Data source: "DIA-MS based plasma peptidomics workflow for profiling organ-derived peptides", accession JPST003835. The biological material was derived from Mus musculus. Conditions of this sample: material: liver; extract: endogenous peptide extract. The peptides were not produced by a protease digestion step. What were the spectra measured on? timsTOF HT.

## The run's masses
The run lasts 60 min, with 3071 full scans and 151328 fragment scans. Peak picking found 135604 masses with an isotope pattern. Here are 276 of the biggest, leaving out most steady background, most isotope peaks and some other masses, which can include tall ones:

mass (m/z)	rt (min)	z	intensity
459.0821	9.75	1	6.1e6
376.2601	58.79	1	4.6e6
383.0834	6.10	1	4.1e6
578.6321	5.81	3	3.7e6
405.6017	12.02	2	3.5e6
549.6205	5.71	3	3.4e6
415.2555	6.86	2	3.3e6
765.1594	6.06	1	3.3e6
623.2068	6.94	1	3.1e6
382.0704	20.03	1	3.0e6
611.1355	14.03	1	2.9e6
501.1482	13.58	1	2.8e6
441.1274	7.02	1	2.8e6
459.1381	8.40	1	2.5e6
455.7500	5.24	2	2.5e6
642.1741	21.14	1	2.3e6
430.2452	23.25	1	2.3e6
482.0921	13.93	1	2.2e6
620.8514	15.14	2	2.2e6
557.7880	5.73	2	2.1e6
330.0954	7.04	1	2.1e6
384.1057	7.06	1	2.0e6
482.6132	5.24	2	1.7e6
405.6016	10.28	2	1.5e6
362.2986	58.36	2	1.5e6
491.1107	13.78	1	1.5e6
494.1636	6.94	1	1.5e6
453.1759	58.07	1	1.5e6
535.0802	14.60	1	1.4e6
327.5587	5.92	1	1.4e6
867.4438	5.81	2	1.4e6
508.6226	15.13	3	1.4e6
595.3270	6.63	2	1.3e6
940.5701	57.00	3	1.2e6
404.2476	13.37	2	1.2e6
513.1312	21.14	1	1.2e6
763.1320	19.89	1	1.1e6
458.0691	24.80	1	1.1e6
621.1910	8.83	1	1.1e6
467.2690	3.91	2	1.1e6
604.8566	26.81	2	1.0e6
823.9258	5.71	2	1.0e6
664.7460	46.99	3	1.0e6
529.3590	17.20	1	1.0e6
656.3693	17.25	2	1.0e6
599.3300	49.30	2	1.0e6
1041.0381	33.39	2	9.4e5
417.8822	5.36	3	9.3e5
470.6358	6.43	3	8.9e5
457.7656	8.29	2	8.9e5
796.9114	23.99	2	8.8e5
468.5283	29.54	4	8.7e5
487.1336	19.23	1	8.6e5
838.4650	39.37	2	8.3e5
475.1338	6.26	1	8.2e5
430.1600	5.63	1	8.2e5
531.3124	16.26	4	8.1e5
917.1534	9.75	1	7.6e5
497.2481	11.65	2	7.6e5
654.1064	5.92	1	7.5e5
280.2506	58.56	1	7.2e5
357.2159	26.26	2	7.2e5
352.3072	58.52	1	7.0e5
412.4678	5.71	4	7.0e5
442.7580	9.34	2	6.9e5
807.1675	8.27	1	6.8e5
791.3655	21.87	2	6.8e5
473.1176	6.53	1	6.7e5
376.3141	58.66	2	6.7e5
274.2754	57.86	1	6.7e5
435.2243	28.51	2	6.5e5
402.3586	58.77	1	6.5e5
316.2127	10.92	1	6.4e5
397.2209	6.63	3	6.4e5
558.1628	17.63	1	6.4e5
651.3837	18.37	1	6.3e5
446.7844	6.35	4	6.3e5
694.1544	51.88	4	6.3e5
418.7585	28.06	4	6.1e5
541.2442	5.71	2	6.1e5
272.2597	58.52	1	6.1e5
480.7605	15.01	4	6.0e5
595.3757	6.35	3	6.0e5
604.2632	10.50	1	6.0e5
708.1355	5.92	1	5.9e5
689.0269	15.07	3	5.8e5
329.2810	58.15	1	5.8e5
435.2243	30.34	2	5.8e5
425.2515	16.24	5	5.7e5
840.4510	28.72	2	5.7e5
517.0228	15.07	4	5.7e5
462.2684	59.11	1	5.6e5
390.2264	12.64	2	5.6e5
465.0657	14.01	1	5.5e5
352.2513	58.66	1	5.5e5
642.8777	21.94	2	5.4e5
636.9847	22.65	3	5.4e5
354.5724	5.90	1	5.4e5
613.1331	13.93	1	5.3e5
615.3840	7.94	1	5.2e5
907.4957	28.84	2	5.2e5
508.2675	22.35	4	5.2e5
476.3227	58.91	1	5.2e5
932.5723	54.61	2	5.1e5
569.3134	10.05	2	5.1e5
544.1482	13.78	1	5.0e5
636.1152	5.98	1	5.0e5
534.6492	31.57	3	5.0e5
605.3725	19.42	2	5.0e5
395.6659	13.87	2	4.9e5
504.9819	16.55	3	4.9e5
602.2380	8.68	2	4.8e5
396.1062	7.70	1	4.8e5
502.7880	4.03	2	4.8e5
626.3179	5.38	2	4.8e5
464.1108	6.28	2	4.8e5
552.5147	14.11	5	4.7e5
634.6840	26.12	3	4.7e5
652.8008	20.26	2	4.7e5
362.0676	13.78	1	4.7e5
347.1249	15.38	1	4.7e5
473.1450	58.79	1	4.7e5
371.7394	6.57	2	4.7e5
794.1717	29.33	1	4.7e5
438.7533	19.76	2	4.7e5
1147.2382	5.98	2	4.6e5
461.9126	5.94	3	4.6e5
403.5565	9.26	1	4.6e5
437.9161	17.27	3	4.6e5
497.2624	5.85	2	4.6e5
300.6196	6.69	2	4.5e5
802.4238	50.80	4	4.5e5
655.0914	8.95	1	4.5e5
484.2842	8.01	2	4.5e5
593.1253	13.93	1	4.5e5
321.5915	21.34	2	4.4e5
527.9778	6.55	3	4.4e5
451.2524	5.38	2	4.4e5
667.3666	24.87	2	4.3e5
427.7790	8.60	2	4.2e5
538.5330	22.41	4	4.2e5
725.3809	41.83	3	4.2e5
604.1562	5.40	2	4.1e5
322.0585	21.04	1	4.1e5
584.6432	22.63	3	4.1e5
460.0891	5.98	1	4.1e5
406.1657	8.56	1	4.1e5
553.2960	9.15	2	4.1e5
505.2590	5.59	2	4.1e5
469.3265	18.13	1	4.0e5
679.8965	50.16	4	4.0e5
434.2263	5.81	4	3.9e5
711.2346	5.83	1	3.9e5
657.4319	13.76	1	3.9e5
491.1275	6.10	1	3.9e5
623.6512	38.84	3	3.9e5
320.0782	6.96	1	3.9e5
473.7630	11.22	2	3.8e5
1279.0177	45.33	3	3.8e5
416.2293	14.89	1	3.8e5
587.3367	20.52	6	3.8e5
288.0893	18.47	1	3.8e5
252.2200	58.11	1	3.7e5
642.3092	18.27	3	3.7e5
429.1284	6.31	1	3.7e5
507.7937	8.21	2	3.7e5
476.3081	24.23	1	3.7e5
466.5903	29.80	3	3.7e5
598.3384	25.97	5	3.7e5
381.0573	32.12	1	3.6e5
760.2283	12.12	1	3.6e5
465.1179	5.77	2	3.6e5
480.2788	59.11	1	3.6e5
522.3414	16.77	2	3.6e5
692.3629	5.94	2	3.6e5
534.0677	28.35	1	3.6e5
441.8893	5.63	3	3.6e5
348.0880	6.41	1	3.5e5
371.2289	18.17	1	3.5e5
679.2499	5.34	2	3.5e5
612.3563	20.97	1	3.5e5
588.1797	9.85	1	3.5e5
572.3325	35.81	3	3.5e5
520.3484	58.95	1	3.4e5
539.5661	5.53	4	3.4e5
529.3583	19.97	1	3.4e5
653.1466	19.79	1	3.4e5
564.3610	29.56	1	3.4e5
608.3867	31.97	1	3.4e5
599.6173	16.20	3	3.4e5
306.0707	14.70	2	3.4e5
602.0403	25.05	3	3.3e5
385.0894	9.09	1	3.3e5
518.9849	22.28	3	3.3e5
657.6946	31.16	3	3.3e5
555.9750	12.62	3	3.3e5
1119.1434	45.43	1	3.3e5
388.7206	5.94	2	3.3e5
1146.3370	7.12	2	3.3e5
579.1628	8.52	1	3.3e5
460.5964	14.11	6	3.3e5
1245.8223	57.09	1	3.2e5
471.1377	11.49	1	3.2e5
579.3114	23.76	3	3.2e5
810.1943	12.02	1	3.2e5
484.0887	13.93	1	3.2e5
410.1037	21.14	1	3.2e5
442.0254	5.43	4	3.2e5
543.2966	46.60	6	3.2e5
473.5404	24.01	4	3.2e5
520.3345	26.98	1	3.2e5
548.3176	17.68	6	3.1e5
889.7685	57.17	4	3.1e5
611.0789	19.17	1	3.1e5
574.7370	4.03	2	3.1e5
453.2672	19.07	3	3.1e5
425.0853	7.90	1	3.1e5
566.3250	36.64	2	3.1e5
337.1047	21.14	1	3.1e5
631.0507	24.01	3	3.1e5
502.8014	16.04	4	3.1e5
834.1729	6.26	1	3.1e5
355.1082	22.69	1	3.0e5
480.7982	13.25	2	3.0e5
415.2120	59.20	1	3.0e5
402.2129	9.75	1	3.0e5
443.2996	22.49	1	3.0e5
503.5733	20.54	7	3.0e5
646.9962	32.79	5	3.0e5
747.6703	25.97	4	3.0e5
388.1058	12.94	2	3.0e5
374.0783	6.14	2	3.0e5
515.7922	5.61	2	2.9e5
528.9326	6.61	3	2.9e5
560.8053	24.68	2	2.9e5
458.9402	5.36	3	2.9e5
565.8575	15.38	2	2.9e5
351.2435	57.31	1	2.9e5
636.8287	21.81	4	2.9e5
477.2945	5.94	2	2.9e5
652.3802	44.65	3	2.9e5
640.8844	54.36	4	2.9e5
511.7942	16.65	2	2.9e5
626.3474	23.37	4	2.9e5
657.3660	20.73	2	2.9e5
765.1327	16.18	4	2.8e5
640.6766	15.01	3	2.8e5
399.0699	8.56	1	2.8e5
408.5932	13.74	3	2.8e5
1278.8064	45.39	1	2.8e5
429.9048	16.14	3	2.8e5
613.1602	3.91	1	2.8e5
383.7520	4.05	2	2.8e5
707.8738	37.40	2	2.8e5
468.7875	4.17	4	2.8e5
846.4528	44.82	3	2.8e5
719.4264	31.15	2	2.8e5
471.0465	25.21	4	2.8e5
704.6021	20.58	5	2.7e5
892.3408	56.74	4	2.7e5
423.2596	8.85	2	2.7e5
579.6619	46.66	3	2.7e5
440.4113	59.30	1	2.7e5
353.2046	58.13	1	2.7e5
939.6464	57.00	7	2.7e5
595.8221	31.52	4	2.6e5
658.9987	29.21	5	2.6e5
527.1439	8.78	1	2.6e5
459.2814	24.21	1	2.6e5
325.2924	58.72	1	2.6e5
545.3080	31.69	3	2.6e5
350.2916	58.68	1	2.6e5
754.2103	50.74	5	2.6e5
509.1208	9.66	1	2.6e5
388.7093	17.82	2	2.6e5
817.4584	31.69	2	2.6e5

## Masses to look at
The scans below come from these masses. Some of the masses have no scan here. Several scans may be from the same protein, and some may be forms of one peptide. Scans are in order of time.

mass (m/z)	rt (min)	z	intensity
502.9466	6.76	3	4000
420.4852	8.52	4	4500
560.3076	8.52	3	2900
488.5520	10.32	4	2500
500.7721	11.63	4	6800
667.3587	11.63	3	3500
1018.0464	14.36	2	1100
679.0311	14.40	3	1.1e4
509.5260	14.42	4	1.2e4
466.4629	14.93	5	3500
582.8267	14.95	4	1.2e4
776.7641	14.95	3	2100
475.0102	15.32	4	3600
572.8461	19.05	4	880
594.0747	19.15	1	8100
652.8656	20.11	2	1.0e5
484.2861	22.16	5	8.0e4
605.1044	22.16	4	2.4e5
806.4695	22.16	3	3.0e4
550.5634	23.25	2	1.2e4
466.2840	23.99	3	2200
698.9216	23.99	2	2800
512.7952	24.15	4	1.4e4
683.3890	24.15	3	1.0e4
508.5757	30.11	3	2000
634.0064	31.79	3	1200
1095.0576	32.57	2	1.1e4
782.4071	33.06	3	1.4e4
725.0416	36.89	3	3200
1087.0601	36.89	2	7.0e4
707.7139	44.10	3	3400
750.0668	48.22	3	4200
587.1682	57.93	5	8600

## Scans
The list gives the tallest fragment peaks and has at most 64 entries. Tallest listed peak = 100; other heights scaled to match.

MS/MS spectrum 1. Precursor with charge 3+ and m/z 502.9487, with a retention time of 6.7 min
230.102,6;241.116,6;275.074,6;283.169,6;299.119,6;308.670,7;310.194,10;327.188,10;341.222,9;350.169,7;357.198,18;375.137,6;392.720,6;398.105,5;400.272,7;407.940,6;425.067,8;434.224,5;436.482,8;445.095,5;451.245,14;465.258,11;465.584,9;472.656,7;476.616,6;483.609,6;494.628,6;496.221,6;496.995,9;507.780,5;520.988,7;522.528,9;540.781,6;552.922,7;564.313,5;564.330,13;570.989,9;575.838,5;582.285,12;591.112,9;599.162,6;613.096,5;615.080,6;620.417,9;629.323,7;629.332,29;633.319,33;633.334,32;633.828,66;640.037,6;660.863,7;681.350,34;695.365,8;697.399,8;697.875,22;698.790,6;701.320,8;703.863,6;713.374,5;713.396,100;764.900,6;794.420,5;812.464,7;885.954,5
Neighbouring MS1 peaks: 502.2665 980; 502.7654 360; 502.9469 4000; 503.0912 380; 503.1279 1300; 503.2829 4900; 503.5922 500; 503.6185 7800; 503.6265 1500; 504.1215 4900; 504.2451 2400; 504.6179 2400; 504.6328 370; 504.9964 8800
Proposed peptide: IKGAGHMVPTDKPR
Estimated confidence: very strong, 99%
Protein: Lysosomal protective protein (Ctsa, P16675)
Peak annotations: 400.272 = y3, 308.670 = y5++, 713.396 = y6, 357.198 = y6++, 812.464 = y7, 540.781 = y9++, 633.319 = y12++, 564.330 = b6, 695.365 = b7, 794.420 = b8

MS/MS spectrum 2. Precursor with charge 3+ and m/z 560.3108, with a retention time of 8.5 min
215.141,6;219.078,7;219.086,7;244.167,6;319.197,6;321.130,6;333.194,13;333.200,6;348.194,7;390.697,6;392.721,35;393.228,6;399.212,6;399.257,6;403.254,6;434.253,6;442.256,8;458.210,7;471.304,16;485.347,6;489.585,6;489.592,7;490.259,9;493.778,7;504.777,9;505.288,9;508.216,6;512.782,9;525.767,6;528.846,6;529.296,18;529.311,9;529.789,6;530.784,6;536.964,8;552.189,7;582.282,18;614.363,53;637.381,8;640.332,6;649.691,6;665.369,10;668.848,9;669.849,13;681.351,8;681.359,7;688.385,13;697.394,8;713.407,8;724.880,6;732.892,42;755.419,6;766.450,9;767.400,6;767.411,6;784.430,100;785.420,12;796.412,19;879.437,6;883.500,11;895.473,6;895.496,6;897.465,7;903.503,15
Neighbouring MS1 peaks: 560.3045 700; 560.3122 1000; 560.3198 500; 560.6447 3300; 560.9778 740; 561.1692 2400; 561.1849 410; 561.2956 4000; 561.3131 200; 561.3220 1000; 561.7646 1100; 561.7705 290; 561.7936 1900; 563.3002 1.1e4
Proposed peptide: TIKGAGHMVPTDKPRA
Estimated confidence: strong, 90%
Protein: Lysosomal protective protein (Ctsa, P16675)
Peak annotations: 471.304 = y4, 784.430 = y7, 392.721 = y7++, 883.500 = y8, 442.256 = y8++, 640.332 = y12++, 732.892 = y14++, 215.141 = b2, 665.369 = b7, 333.194 = b7++, 796.412 = b8, 895.473 = b9, 668.848 = b13++, 767.400 = y7-NH3, 637.381 = a7

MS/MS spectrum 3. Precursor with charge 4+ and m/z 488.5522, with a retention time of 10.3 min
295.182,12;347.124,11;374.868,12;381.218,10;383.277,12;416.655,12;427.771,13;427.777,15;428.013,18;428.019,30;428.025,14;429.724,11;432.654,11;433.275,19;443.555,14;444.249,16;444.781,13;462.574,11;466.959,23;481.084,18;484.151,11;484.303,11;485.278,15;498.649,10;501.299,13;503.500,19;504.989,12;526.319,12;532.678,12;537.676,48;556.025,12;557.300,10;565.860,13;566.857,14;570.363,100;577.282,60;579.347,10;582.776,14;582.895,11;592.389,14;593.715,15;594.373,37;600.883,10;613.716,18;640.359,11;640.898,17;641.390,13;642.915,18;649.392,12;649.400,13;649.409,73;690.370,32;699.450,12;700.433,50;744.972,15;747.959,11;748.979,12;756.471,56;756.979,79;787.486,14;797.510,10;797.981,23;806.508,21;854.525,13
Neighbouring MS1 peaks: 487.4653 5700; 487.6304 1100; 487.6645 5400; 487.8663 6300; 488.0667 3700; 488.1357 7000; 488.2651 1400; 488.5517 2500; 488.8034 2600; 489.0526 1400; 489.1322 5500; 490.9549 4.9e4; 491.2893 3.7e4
Proposed peptide: ATAPVLTPAKITGKGKKRN
Estimated confidence: very strong, 99%
Protein: Dolichyl-diphosphooligosaccharide--protein glycosyltransferase subunit KCP2 (Krtcap2, Q5RL79)
Peak annotations: 787.486 = y7, 444.781 = y8++, 600.883 = y11++, 649.409 = y12++, 433.275 = y12+++, 466.959 = y13+++, 756.471 = y14++, 537.676 = y15+++, 854.525 = y16++, 427.771 = y16++++, 593.715 = y17+++, 640.898 = y12-NH3++, 747.959 = y14-NH3++, 484.303 = parent-NH3++++, 756.979 = y14++ iso1

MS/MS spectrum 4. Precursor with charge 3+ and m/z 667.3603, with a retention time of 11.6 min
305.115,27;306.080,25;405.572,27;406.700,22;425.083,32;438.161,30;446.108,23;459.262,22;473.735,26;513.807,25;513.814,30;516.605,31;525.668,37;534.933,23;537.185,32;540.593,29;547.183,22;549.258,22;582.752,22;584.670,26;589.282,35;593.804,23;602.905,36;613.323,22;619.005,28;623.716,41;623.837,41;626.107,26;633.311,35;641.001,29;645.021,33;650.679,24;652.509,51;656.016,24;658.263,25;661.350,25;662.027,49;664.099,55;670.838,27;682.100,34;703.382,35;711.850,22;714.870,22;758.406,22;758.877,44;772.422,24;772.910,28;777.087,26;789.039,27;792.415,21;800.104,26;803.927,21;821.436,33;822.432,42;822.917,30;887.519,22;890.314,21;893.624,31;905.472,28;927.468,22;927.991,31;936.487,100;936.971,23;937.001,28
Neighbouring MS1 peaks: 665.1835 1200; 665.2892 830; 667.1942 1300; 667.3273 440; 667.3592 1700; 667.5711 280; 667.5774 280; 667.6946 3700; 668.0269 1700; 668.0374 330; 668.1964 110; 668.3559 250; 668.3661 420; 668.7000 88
Proposed peptide: KTEVHESYYKHLKPLQ
Estimated confidence: strong, 90%
Protein: Peroxisomal acyl-coenzyme A oxidase 1 (Acox1, Q9R0H0)
Peak annotations: 513.807 = y8++, 703.382 = y11++, 821.436 = y13++, 936.487 = y15++, 633.311 = b10++, 822.432 = b13++, 661.350 = parent-H2O+++

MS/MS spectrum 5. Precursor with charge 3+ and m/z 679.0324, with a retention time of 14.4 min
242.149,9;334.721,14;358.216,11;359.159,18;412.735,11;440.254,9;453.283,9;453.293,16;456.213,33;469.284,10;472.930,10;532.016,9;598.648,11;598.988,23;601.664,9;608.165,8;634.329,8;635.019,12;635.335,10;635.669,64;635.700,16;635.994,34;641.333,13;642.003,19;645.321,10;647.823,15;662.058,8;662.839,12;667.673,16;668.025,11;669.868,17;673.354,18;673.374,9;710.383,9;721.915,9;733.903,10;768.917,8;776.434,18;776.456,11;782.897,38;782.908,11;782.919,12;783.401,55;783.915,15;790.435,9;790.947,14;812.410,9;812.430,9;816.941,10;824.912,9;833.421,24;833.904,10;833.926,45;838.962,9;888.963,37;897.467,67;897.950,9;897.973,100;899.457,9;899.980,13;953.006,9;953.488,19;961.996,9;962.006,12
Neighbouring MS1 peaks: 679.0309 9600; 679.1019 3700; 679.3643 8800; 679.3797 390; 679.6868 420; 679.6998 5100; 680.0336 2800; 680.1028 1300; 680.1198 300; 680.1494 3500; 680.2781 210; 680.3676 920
Proposed peptide: IQKTPQIQVYSRHPPEN
Estimated confidence: strong, 90%
Protein: Beta-2-microglobulin (B2m, P01887)
Peak annotations: 359.159 = y3, 456.213 = y4, 782.897 = y13++, 833.421 = y14++, 897.467 = y15++, 598.648 = y15+++, 641.333 = y16+++, 242.149 = b2, 469.284 = b8++, 721.915 = b12++, 790.435 = b13++, 838.962 = b14++, 824.912 = y14-NH3++, 888.963 = y15-NH3++, 453.283 = b4-H2O, 635.335 = b11-NH3++, 673.354 = parent-NH3+++, 440.254 = internal TPQI, 783.401 = y13++ iso1, 833.926 = y14++ iso1, 897.973 = y15++ iso1

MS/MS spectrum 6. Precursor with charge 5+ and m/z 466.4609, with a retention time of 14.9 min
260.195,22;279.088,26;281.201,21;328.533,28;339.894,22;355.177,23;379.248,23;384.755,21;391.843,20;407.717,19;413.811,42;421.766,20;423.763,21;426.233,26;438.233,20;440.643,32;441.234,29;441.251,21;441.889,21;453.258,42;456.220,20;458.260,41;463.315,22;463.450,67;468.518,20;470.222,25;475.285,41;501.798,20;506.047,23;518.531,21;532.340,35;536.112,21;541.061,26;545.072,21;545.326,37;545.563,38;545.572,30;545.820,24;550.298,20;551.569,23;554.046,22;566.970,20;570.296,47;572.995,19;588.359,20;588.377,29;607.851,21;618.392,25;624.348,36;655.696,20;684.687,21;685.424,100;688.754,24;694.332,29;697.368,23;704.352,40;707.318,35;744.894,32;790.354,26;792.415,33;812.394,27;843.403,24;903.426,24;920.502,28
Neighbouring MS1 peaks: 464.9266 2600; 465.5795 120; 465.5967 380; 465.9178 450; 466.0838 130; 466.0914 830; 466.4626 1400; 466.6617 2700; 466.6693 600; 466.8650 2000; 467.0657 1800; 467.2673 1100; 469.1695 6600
Proposed peptide: KTEVHESYYKHLKPLQSKL
Estimated confidence: strong, 90%
Protein: Peroxisomal acyl-coenzyme A oxidase 1 (Acox1, Q9R0H0)
Peak annotations: 260.195 = y2, 475.285 = y4, 588.377 = y5, 685.424 = y6, 532.340 = y9++, 624.348 = y15+++, 458.260 = b4, 441.234 = b4-NH3

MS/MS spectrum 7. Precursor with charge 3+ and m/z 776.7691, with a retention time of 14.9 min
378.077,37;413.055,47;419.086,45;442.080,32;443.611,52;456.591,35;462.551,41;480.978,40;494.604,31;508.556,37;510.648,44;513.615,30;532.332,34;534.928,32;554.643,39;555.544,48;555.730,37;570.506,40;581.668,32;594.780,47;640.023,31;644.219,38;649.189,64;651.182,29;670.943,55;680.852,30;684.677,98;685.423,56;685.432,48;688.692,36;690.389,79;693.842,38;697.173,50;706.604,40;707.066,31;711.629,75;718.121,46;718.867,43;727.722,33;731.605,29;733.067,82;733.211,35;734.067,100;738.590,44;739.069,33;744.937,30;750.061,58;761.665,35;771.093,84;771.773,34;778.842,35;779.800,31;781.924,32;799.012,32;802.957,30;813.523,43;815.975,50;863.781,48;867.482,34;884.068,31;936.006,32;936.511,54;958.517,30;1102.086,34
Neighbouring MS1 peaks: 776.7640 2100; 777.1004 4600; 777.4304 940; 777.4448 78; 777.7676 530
Proposed peptide: KTEVHESYYKHLKPLQSKL
Estimated confidence: strong, 90%
Protein: Peroxisomal acyl-coenzyme A oxidase 1 (Acox1, Q9R0H0)
Peak annotations: 685.423 = y6, 813.523 = y7, 532.332 = y9++, 802.957 = y13++, 867.482 = y14++, 936.006 = y15++, 771.093 = parent-NH3+++, 936.511 = y15++ iso1

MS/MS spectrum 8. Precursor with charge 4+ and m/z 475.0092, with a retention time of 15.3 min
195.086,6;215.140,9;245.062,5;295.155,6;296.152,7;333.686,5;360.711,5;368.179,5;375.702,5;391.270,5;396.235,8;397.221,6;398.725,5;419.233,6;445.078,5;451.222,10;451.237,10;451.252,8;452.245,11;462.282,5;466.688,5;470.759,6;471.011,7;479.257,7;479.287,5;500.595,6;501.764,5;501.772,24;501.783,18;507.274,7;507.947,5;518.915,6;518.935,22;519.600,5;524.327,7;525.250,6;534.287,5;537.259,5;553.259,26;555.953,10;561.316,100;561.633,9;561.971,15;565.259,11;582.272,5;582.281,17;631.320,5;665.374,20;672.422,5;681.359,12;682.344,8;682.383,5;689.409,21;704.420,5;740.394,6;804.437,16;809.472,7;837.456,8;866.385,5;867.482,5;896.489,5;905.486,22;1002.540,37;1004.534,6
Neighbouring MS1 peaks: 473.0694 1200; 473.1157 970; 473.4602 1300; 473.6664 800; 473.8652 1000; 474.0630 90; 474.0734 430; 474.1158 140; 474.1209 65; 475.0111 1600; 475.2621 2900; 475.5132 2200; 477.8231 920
Against scan 2, this peptide measures about 218.10 Da heavier. Recurring here: scan 2's b2 and b7. Moved by the same mass, divided by the ion's charge: that scan's y4 to 689.409 (y6 here), y7 to 1002.540 (y9 here), y7++ to 501.772 (y9++ here).
Proposed peptide: TIKGAGHMVPTDKPRAAF
Estimated confidence: strong, 90%
Protein: Lysosomal protective protein (Ctsa, P16675)
Peak annotations: 561.316 = y5, 689.409 = y6, 804.437 = y7, 905.486 = y8, 1002.540 = y9, 501.772 = y9++, 518.935 = y15+++, 561.633 = y16+++, 215.140 = b2, 665.374 = b7, 195.086 = internal GH, 368.179 = internal HMV, 396.235 = internal PRAA, 561.971 = y16+++ iso1

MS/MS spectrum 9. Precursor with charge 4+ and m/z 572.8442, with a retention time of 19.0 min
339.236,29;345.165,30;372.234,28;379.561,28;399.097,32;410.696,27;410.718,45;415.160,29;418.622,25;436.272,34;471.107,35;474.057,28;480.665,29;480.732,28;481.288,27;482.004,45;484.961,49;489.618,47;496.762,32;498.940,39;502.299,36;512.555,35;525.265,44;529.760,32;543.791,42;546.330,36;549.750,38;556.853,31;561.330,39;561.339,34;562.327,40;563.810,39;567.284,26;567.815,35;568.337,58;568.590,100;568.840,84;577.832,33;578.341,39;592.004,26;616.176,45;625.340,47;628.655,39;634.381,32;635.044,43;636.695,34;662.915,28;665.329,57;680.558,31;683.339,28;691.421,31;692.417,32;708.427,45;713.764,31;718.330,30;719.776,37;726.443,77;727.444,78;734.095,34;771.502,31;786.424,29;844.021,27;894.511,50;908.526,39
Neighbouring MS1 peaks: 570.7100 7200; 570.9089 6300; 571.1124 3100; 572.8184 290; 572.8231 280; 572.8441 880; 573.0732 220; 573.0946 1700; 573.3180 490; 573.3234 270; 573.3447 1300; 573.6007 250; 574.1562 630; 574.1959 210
Proposed peptide: AGIKKKGERADLIAYLKKATN
Estimated confidence: strong, 90%
Protein: Cytochrome c, somatic (Cycs, P62897)
Peak annotations: 561.339 = y5, 908.526 = y8, 634.381 = b12++, 726.443 = b14++, 502.299 = y9-H2O++, 568.840 = b11-H2O++, 568.337 = parent-H2O++++, 568.590 = parent-NH3++++

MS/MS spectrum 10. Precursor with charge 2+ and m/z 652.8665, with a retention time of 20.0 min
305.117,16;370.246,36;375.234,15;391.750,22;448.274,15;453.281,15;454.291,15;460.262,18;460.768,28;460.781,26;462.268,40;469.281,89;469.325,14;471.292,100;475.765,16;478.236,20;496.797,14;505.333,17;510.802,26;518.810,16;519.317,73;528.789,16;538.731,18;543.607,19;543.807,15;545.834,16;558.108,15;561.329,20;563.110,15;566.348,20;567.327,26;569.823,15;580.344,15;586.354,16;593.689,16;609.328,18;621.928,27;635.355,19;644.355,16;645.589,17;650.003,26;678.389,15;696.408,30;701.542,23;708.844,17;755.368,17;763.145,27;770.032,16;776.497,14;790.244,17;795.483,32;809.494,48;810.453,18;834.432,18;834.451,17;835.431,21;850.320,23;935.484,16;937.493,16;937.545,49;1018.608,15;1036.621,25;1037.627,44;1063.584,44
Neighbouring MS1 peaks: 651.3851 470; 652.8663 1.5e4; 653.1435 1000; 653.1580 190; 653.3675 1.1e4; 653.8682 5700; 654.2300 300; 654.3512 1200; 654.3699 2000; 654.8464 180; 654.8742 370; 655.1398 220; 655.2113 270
Proposed peptide: IQKTPQIQVYS
Estimated confidence: very strong, 99%
Protein: Beta-2-microglobulin (B2m, P01887)
Peak annotations: 609.328 = y5, 834.432 = y7, 935.484 = y8, 1063.584 = y9, 370.246 = b3, 471.292 = b4, 696.408 = b6, 809.494 = b7, 937.545 = b8, 469.281 = b8++, 1036.621 = b9, 518.810 = b9++, 478.236 = y4-H2O, 453.281 = b4-H2O, 678.389 = b6-H2O, 460.768 = b8-NH3++, 1018.608 = b9-H2O, 644.355 = parent-NH3++

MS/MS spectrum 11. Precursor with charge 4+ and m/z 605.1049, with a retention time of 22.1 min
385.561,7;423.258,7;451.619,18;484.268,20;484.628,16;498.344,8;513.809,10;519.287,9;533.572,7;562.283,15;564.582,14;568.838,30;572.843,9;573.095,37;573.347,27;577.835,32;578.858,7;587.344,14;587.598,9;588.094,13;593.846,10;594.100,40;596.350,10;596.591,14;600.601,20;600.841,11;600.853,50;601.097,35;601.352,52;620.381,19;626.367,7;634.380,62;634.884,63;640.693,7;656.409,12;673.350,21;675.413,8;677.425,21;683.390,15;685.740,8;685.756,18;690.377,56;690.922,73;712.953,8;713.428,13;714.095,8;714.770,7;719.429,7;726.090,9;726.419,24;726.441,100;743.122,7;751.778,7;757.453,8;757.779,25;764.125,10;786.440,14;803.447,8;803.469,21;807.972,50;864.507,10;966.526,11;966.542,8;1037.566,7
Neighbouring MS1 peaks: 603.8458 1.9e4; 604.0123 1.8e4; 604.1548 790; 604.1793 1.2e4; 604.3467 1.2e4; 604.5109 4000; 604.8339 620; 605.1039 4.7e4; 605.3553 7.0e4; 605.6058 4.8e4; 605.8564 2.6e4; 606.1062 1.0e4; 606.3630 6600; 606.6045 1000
Compared with scan 9, the neutral mass is about 129.04 Da heavier. Recurring here: scan 9's b12++ and b14++. Moved by the same mass: that scan's y5 to 690.377 (y6 here), y8 to 1037.566 (y9 here).
Proposed peptide: AGIKKKGERADLIAYLKKATNE
Estimated confidence: very strong, 99%
Protein: Cytochrome c, somatic (Cycs, P62897)
Peak annotations: 562.283 = y5, 690.377 = y6, 803.469 = y7, 966.526 = y8, 1037.566 = y9, 519.287 = y9++, 803.447 = y14++, 640.693 = y17+++, 683.390 = y18+++, 726.090 = y19+++, 587.344 = y21++++, 498.344 = b5, 577.835 = b11++, 385.561 = b11+++, 634.380 = b12++, 423.258 = b12+++, 690.922 = b13++, 726.441 = b14++, 484.628 = b14+++, 807.972 = b15++, 864.507 = b16++, 685.756 = b19+++, 719.429 = b20+++, 757.453 = b21+++, 673.350 = y6-NH3, 786.440 = y7-NH3, 568.838 = b11-H2O++, 600.601 = parent-H2O++++, 600.841 = parent-NH3++++, 587.598 = y21++++ iso1, 600.853 = parent-H2O++++ iso1, 634.884 = b12++ iso1

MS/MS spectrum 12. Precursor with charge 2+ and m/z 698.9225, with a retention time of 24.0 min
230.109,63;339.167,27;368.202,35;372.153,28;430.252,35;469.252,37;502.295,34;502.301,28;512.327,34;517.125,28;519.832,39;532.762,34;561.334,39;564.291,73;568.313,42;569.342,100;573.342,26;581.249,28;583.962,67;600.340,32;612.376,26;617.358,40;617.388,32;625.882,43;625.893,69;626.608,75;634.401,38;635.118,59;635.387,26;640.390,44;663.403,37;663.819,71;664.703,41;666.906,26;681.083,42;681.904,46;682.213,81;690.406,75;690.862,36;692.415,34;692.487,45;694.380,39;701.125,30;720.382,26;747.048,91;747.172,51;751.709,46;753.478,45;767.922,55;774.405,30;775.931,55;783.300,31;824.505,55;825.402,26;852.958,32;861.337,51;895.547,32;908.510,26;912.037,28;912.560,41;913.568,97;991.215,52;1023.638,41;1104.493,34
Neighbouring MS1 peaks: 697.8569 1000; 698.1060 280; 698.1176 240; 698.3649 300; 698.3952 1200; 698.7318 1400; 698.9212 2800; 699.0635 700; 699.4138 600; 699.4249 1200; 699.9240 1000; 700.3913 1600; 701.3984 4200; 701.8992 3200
Proposed peptide: AARLVEIAAKNLQ
Estimated confidence: very strong, 98%
Protein: Peroxisomal acyl-coenzyme A oxidase 1 (Acox1, Q9R0H0)
Peak annotations: 502.301 = y4, 573.342 = y5, 663.403 = y12++, 640.390 = b6, 753.478 = b7, 824.505 = b8, 895.547 = b9, 1023.638 = b10, 512.327 = b10++, 569.342 = b11++, 625.882 = b12++, 617.358 = b12-NH3++, 690.406 = parent-NH3++

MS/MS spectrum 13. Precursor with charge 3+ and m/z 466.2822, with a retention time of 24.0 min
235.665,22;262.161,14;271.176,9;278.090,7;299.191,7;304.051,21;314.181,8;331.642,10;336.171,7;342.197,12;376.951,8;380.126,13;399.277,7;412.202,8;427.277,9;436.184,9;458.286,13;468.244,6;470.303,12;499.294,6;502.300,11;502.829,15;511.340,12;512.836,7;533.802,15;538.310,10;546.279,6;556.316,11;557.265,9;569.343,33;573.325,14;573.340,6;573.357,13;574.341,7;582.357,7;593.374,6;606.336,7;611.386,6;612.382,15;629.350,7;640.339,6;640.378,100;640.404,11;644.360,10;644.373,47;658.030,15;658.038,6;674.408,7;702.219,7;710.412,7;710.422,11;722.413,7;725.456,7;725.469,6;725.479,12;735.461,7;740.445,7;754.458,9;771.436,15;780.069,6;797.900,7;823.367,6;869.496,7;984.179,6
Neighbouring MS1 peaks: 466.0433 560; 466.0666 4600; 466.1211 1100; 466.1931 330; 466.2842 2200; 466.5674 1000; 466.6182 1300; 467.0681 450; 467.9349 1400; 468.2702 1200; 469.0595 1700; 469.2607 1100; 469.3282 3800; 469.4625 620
Same neutral mass as scan 12, in a different charge state and at about the same time. Shared peaks include that scan's b6, b11++, y4 and y5.
Proposed peptide: AARLVEIAAKNLQ
Estimated confidence: very strong, 99%
Protein: Peroxisomal acyl-coenzyme A oxidase 1 (Acox1, Q9R0H0)
Peak annotations: 502.300 = y4, 573.340 = y5, 644.373 = y6, 511.340 = b5, 640.378 = b6, 569.343 = b11++, 556.316 = y5-NH3, 314.181 = y6-NH3++, 740.445 = y7-NH3, 735.461 = b7-H2O, 612.382 = a6, 271.176 = internal AAK

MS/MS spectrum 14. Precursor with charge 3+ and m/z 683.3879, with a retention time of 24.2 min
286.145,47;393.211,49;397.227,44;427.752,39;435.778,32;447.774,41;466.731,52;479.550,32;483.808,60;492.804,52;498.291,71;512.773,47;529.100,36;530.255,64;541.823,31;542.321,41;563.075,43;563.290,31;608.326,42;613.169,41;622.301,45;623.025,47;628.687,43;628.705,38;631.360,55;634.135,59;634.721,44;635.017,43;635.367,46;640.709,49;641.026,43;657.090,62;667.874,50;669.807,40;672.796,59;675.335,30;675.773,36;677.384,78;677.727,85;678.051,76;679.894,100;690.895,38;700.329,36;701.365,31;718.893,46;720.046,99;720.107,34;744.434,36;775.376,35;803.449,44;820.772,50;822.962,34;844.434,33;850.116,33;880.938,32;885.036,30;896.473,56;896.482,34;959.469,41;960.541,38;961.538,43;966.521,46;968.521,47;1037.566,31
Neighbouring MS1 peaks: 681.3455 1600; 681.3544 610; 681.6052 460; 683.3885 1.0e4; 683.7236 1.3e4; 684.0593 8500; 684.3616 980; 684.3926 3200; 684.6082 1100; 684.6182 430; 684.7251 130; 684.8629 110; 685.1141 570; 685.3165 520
Compared with scan 11, this peptide measures about 369.25 Da lighter. The peaks in common include that scan's y8 and y9. Moved by the same mass, divided by the ion's charge: that scan's b11++ to 393.211 (b7++ here), b14++ to 541.823 (b10++ here), b16++ to 679.894 (b12++ here).
Proposed peptide: KKGERADLIAYLKKATNE
Estimated confidence: strong, 90%
Protein: Cytochrome c, somatic (Cycs, P62897)
Peak annotations: 803.449 = y7, 966.521 = y8, 1037.566 = y9, 896.482 = y16++, 960.541 = y17++, 393.211 = b7++, 541.823 = b10++, 679.894 = b12++, 885.036 = b16-H2O++, 677.384 = parent-H2O+++, 542.321 = b10++ iso1

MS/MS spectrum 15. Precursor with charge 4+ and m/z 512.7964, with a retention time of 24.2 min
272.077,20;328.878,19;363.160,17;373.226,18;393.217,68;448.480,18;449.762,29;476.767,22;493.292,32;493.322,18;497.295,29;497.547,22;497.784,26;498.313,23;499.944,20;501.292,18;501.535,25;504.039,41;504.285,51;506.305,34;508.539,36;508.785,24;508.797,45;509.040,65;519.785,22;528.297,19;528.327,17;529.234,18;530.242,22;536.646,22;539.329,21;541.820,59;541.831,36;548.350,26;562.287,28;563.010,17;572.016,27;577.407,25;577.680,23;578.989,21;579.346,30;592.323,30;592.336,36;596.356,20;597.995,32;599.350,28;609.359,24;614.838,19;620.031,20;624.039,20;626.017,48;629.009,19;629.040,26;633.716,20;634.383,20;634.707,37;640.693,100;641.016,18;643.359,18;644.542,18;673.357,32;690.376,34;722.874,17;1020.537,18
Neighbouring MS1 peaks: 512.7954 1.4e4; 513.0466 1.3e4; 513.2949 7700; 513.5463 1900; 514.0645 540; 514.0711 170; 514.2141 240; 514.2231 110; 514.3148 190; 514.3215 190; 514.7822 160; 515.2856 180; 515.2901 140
Relative to scan 11, the neutral mass is about 369.23 Da lighter. The peaks in common include scan 11's y5, y6 and y17+++. Shifted by that mass, divided by the ion's charge: scan 11's b11++ to 393.217 (b7++ here), b12++ to 449.762 (b8++ here), b13++ to 506.305 (b9++ here), b14++ to 541.820 (b10++ here), b20+++ to 596.356 (b16+++ here).
Proposed peptide: KKGERADLIAYLKKATNE
Estimated confidence: very strong, 99%
Protein: Cytochrome c, somatic (Cycs, P62897)
Peak annotations: 562.287 = y5, 690.376 = y6, 578.989 = y15+++, 597.995 = y16+++, 640.693 = y17+++, 393.217 = b7++, 449.762 = b8++, 506.305 = b9++, 541.820 = b10++, 596.356 = b16+++, 673.357 = y6-NH3, 1020.537 = y9-NH3, 497.295 = b9-H2O++, 497.784 = b9-NH3++, 614.838 = b11-NH3++, 508.539 = parent-NH3++++

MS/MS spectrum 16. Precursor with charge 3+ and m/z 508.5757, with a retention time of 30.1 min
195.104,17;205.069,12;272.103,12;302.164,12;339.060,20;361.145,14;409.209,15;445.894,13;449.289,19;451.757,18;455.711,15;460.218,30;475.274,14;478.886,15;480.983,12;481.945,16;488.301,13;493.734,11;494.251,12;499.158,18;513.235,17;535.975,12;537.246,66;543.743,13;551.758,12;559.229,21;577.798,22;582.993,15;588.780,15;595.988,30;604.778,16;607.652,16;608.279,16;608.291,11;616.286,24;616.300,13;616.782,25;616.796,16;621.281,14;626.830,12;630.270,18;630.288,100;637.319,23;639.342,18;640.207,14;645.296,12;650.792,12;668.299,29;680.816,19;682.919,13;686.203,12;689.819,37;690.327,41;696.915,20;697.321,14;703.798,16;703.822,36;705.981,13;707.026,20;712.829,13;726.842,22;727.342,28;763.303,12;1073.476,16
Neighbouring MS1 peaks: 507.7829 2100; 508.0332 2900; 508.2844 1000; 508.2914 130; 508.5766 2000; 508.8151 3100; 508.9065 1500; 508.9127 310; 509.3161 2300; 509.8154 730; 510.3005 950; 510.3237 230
Proposed peptide: ASDSKHFHYWFV
Estimated confidence: strong, 90%
Protein: Lysosomal protective protein (Ctsa, P16675)
Peak annotations: 726.842 = y11++, 455.711 = b8++, 1073.476 = b9, 537.246 = b9++, 630.288 = b10++, 703.822 = b11++, 608.279 = b6-H2O, 621.281 = b10-H2O++, 727.342 = y11++ iso1

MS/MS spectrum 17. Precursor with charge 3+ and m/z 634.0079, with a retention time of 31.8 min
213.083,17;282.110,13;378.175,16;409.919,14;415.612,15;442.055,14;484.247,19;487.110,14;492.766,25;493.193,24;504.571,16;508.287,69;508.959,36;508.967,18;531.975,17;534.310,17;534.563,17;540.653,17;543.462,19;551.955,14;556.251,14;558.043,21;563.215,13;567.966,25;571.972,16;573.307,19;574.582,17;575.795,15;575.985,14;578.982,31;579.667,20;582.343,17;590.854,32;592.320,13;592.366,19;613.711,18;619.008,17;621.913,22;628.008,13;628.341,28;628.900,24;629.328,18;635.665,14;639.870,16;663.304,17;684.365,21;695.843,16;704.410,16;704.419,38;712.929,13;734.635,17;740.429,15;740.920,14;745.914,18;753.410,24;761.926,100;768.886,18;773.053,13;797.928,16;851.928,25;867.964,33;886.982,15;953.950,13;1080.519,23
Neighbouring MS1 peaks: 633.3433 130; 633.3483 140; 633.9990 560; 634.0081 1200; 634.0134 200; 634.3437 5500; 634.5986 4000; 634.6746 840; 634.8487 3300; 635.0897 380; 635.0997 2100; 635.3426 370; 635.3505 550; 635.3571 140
Proposed peptide: RRREIENLILNDPDF
Estimated confidence: strong, 90%
Protein: Peroxisomal acyl-coenzyme A oxidase 1 (Acox1, Q9R0H0)
Peak annotations: 493.193 = y4, 534.310 = b8++, 590.854 = b9++, 704.410 = b11++, 761.926 = b12++, 867.964 = b14++, 582.343 = b9-NH3++, 753.410 = b12-NH3++, 628.008 = parent-H2O+++, 628.341 = parent-NH3+++

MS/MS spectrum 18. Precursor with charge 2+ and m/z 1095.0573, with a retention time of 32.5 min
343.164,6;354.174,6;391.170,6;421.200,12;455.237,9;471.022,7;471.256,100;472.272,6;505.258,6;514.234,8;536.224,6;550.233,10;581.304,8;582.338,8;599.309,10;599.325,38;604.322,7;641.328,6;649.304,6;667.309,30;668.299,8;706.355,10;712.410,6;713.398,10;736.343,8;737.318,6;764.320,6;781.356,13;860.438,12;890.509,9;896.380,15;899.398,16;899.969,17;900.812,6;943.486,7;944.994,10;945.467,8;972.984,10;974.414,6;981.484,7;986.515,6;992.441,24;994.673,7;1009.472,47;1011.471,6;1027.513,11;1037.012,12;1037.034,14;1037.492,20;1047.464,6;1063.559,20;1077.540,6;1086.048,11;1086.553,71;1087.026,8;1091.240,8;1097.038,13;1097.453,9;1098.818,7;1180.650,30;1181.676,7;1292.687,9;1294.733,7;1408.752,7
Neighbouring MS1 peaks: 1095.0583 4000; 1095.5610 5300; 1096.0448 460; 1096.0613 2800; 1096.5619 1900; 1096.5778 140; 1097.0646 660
Proposed peptide: GM[Oxidation]VSYLNDLPSQRIQPQQV
Estimated confidence: very strong, 99%
Protein: Peroxisomal acyl-coenzyme A oxidase 1 (Acox1, Q9R0H0)
Peak annotations: 471.256 = y4, 599.309 = y5, 712.410 = y6, 1180.650 = y10, 1408.752 = y12, 899.969 = y15++, 943.486 = y16++, 391.170 = b4, 667.309 = b6, 781.356 = b7, 896.380 = b8, 1009.472 = b9, 536.224 = b5-H2O, 649.304 = b6-H2O, 764.320 = b7-NH3, 945.467 = b9-CH4SO, 992.441 = b9-NH3, 1027.513 = b18-H2O++, 1086.048 = parent-H2O++, 1086.553 = parent-NH3++, 354.174 = internal QPQ, 582.338 = internal PSQRI

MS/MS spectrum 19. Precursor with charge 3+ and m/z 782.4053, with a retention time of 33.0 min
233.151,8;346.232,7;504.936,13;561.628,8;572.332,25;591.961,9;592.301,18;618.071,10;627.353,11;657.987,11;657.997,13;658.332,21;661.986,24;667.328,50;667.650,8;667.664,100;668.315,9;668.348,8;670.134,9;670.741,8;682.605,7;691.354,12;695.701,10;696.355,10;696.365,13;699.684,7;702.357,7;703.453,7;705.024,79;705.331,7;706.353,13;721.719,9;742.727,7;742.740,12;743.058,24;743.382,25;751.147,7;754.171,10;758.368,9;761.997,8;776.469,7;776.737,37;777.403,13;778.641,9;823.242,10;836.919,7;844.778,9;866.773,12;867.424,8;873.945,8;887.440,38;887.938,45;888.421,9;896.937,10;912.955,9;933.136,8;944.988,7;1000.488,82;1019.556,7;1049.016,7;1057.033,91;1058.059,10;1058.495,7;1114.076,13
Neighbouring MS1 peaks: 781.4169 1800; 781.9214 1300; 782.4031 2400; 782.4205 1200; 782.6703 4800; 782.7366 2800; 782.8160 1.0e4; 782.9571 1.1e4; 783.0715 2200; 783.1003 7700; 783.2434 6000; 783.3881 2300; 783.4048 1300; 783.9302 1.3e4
Proposed peptide: [Acetyl]-M[Oxidation]NPDLRKERAAATFNPELIT
Estimated confidence: weak, 60%
Protein: Peroxisomal acyl-coenzyme A oxidase 1 (Acox1, Q9R0H0), if the peptide is right
Peak annotations: 233.151 = y2, 346.232 = y3, 572.332 = y5, 706.353 = b12++, 887.440 = b15++, 1000.488 = b17++, 1057.033 = b18++, 776.737 = parent-NH3+++, 887.938 = b15++ iso1

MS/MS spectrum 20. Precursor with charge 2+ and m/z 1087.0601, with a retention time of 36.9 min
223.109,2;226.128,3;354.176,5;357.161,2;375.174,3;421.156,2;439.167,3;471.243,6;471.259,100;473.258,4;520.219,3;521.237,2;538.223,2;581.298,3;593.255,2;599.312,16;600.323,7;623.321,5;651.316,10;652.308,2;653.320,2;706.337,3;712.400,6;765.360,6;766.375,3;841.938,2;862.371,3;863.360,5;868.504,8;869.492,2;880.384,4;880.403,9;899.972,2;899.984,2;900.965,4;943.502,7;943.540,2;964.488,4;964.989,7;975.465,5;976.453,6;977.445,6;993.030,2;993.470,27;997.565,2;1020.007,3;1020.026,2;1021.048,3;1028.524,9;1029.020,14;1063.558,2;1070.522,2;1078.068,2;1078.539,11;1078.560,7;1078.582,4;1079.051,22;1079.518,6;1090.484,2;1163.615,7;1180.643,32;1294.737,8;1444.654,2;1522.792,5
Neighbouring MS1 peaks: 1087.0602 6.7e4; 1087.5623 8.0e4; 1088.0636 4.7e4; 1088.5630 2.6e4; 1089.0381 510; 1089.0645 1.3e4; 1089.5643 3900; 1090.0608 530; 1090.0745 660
Compared with scan 18, the neutral mass is about 15.99 Da lighter. Shared peaks include that scan's y4, y5, y6, y10, y15++ and y16++. Shifted by that mass: that scan's b4 to 375.174, b6 to 651.316, b7 to 765.360, b8 to 880.384, b9 to 993.470.
Proposed peptide: GMVSYLNDLPSQRIQPQQV
Estimated confidence: very strong, 99%
Protein: Peroxisomal acyl-coenzyme A oxidase 1 (Acox1, Q9R0H0)
Peak annotations: 471.259 = y4, 599.312 = y5, 712.400 = y6, 868.504 = y7, 1180.643 = y10, 1522.792 = y13, 899.972 = y15++, 943.502 = y16++, 993.030 = y17++, 375.174 = b4, 538.223 = b5, 651.316 = b6, 765.360 = b7, 880.384 = b8, 993.470 = b9, 964.488 = b17++, 1028.524 = b18++, 1163.615 = y10-NH3, 357.161 = b4-H2O, 520.219 = b5-H2O, 862.371 = b8-H2O, 863.360 = b8-NH3, 975.465 = b9-H2O, 976.453 = b9-NH3, 1020.007 = b18-NH3++, 623.321 = a6, 1078.068 = parent-H2O++, 1078.539 = parent-NH3++, 354.176 = internal QPQ, 964.989 = b17++ iso1, 1029.020 = b18++ iso1

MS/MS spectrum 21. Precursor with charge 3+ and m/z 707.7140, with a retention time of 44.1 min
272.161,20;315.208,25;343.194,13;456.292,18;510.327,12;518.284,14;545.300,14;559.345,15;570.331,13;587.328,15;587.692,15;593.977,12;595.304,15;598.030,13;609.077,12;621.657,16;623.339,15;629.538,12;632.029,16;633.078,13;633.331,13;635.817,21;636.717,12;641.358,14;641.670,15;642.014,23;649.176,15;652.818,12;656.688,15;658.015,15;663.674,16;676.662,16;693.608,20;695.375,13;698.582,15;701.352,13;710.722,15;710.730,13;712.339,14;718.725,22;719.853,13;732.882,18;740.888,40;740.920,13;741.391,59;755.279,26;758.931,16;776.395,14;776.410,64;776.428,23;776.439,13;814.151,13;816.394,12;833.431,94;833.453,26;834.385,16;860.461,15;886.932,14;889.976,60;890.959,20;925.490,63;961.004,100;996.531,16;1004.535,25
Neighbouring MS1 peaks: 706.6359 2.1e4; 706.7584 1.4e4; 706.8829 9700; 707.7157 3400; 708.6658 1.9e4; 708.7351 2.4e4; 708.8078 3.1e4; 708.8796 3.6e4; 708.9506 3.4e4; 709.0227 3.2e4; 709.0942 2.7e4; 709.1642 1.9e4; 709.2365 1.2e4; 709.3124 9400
Proposed peptide: LSAALNAPIQRTDFGIFRM
Estimated confidence: very strong, 99%
Protein: Methylcrotonoyl-CoA carboxylase beta chain, mitochondrial (Mccc2, Q3ULD5)
Peak annotations: 623.339 = y5, 635.817 = y10++, 740.888 = y12++, 776.410 = y13++, 833.431 = y14++, 889.976 = y15++, 925.490 = y16++, 961.004 = y17++, 1004.535 = y18++, 272.161 = b3, 343.194 = b4, 570.331 = b6, 641.358 = b7, 741.391 = b14-NH3++

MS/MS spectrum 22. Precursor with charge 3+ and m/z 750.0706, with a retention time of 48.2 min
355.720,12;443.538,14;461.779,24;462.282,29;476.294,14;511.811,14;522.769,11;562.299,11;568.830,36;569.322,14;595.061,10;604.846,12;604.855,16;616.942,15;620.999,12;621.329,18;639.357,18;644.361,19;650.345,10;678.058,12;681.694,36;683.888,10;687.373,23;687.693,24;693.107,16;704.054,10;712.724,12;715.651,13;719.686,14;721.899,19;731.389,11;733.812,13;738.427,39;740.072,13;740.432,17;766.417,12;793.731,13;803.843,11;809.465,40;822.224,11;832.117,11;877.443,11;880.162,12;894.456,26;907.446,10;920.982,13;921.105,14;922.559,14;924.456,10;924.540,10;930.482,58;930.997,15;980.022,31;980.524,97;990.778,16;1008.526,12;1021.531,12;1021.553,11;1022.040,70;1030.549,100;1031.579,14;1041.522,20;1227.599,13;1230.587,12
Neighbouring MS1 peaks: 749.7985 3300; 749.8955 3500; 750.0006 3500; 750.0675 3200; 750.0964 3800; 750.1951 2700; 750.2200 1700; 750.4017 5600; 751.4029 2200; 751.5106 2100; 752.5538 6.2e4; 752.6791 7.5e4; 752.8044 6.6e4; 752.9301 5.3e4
Proposed peptide: VTRPNAVALVDAFDFKDVTLG
Estimated confidence: very strong, 99%
Protein: Peroxisomal acyl-coenzyme A oxidase 1 (Acox1, Q9R0H0)
Peak annotations: 894.456 = y8, 1041.522 = y9, 1227.599 = y11, 639.357 = b6, 738.427 = b7, 809.465 = b8, 922.559 = b9, 461.779 = b9++, 568.830 = b11++, 930.482 = b17++, 980.022 = b18++, 1030.549 = b19++, 877.443 = y8-NH3, 1021.531 = b19-H2O++, 1022.040 = b19-NH3++

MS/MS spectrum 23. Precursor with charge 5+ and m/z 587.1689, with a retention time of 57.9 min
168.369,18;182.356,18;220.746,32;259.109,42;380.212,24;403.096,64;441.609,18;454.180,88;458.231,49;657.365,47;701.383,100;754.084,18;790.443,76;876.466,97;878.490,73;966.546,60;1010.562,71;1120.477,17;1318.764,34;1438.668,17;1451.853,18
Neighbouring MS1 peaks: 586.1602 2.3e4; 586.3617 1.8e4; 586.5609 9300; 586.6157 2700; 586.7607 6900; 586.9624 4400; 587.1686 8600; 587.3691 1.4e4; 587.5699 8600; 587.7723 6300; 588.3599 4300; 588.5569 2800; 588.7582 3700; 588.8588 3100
Proposed peptide: none found

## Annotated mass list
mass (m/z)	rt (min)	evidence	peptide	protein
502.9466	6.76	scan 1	IKGAGHMVPTDKPR	Ctsa
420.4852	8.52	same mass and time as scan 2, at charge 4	TIKGAGHMVPTDKPRA	Ctsa
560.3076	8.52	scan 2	TIKGAGHMVPTDKPRA	Ctsa
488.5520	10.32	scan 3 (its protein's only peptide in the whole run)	ATAPVLTPAKITGKGKKRN	Krtcap2 (rests on one peptide)
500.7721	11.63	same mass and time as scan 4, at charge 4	KTEVHESYYKHLKPLQ	Acox1
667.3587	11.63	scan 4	KTEVHESYYKHLKPLQ	Acox1
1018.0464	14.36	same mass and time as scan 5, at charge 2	IQKTPQIQVYSRHPPEN	B2m
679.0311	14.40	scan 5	IQKTPQIQVYSRHPPEN	B2m
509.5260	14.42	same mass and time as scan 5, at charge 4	IQKTPQIQVYSRHPPEN	B2m
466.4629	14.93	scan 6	KTEVHESYYKHLKPLQSKL	Acox1
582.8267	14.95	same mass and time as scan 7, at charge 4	KTEVHESYYKHLKPLQSKL	Acox1
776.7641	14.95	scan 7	KTEVHESYYKHLKPLQSKL	Acox1
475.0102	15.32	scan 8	TIKGAGHMVPTDKPRAAF	Ctsa
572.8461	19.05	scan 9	AGIKKKGERADLIAYLKKATN	Cycs
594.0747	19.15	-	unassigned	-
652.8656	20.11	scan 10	IQKTPQIQVYS	B2m
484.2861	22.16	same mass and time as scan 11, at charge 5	AGIKKKGERADLIAYLKKATNE	Cycs
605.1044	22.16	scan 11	AGIKKKGERADLIAYLKKATNE	Cycs
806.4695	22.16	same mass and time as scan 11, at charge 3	AGIKKKGERADLIAYLKKATNE	Cycs
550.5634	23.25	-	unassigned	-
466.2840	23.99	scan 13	AARLVEIAAKNLQ	Acox1
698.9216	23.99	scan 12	AARLVEIAAKNLQ	Acox1
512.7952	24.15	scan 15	KKGERADLIAYLKKATNE	Cycs
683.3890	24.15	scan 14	KKGERADLIAYLKKATNE	Cycs
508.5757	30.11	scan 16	ASDSKHFHYWFV	Ctsa
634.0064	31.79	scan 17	RRREIENLILNDPDF	Acox1
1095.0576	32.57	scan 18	GM[Oxidation]VSYLNDLPSQRIQPQQV	Acox1
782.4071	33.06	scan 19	[Acetyl]-M[Oxidation]NPDLRKERAAATFNPELIT (uncertain)	Acox1, if the peptide is right
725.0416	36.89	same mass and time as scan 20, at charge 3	GMVSYLNDLPSQRIQPQQV	Acox1
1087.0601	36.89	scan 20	GMVSYLNDLPSQRIQPQQV	Acox1
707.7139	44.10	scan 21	LSAALNAPIQRTDFGIFRM	Mccc2
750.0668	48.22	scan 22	VTRPNAVALVDAFDFKDVTLG	Acox1
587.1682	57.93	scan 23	unassigned	-

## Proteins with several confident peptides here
- Scans 1, 2, 8 and 16: 4 peptides of Lysosomal protective protein (Ctsa, P16675). These scans cover residues 51-62 and 445-462 of its 474 residues.
- Scans 4, 6, 7, 12, 13, 17, 18, 20 and 22: 6 peptides of Peroxisomal acyl-coenzyme A oxidase 1 (Acox1, Q9R0H0). These scans cover residues 32-46, 450-468, 491-503, 598-618 and 643-661 of its 661 residues. Scan 19 may belong here too.
- Scans 5 and 10: 2 peptides of Beta-2-microglobulin (B2m, P01887). These scans cover residues 21-37 of its 119 residues.
- Scans 9, 11, 14 and 15: 3 peptides of Cytochrome c, somatic (Cycs, P62897). These scans cover residues 84-105 of its 105 residues.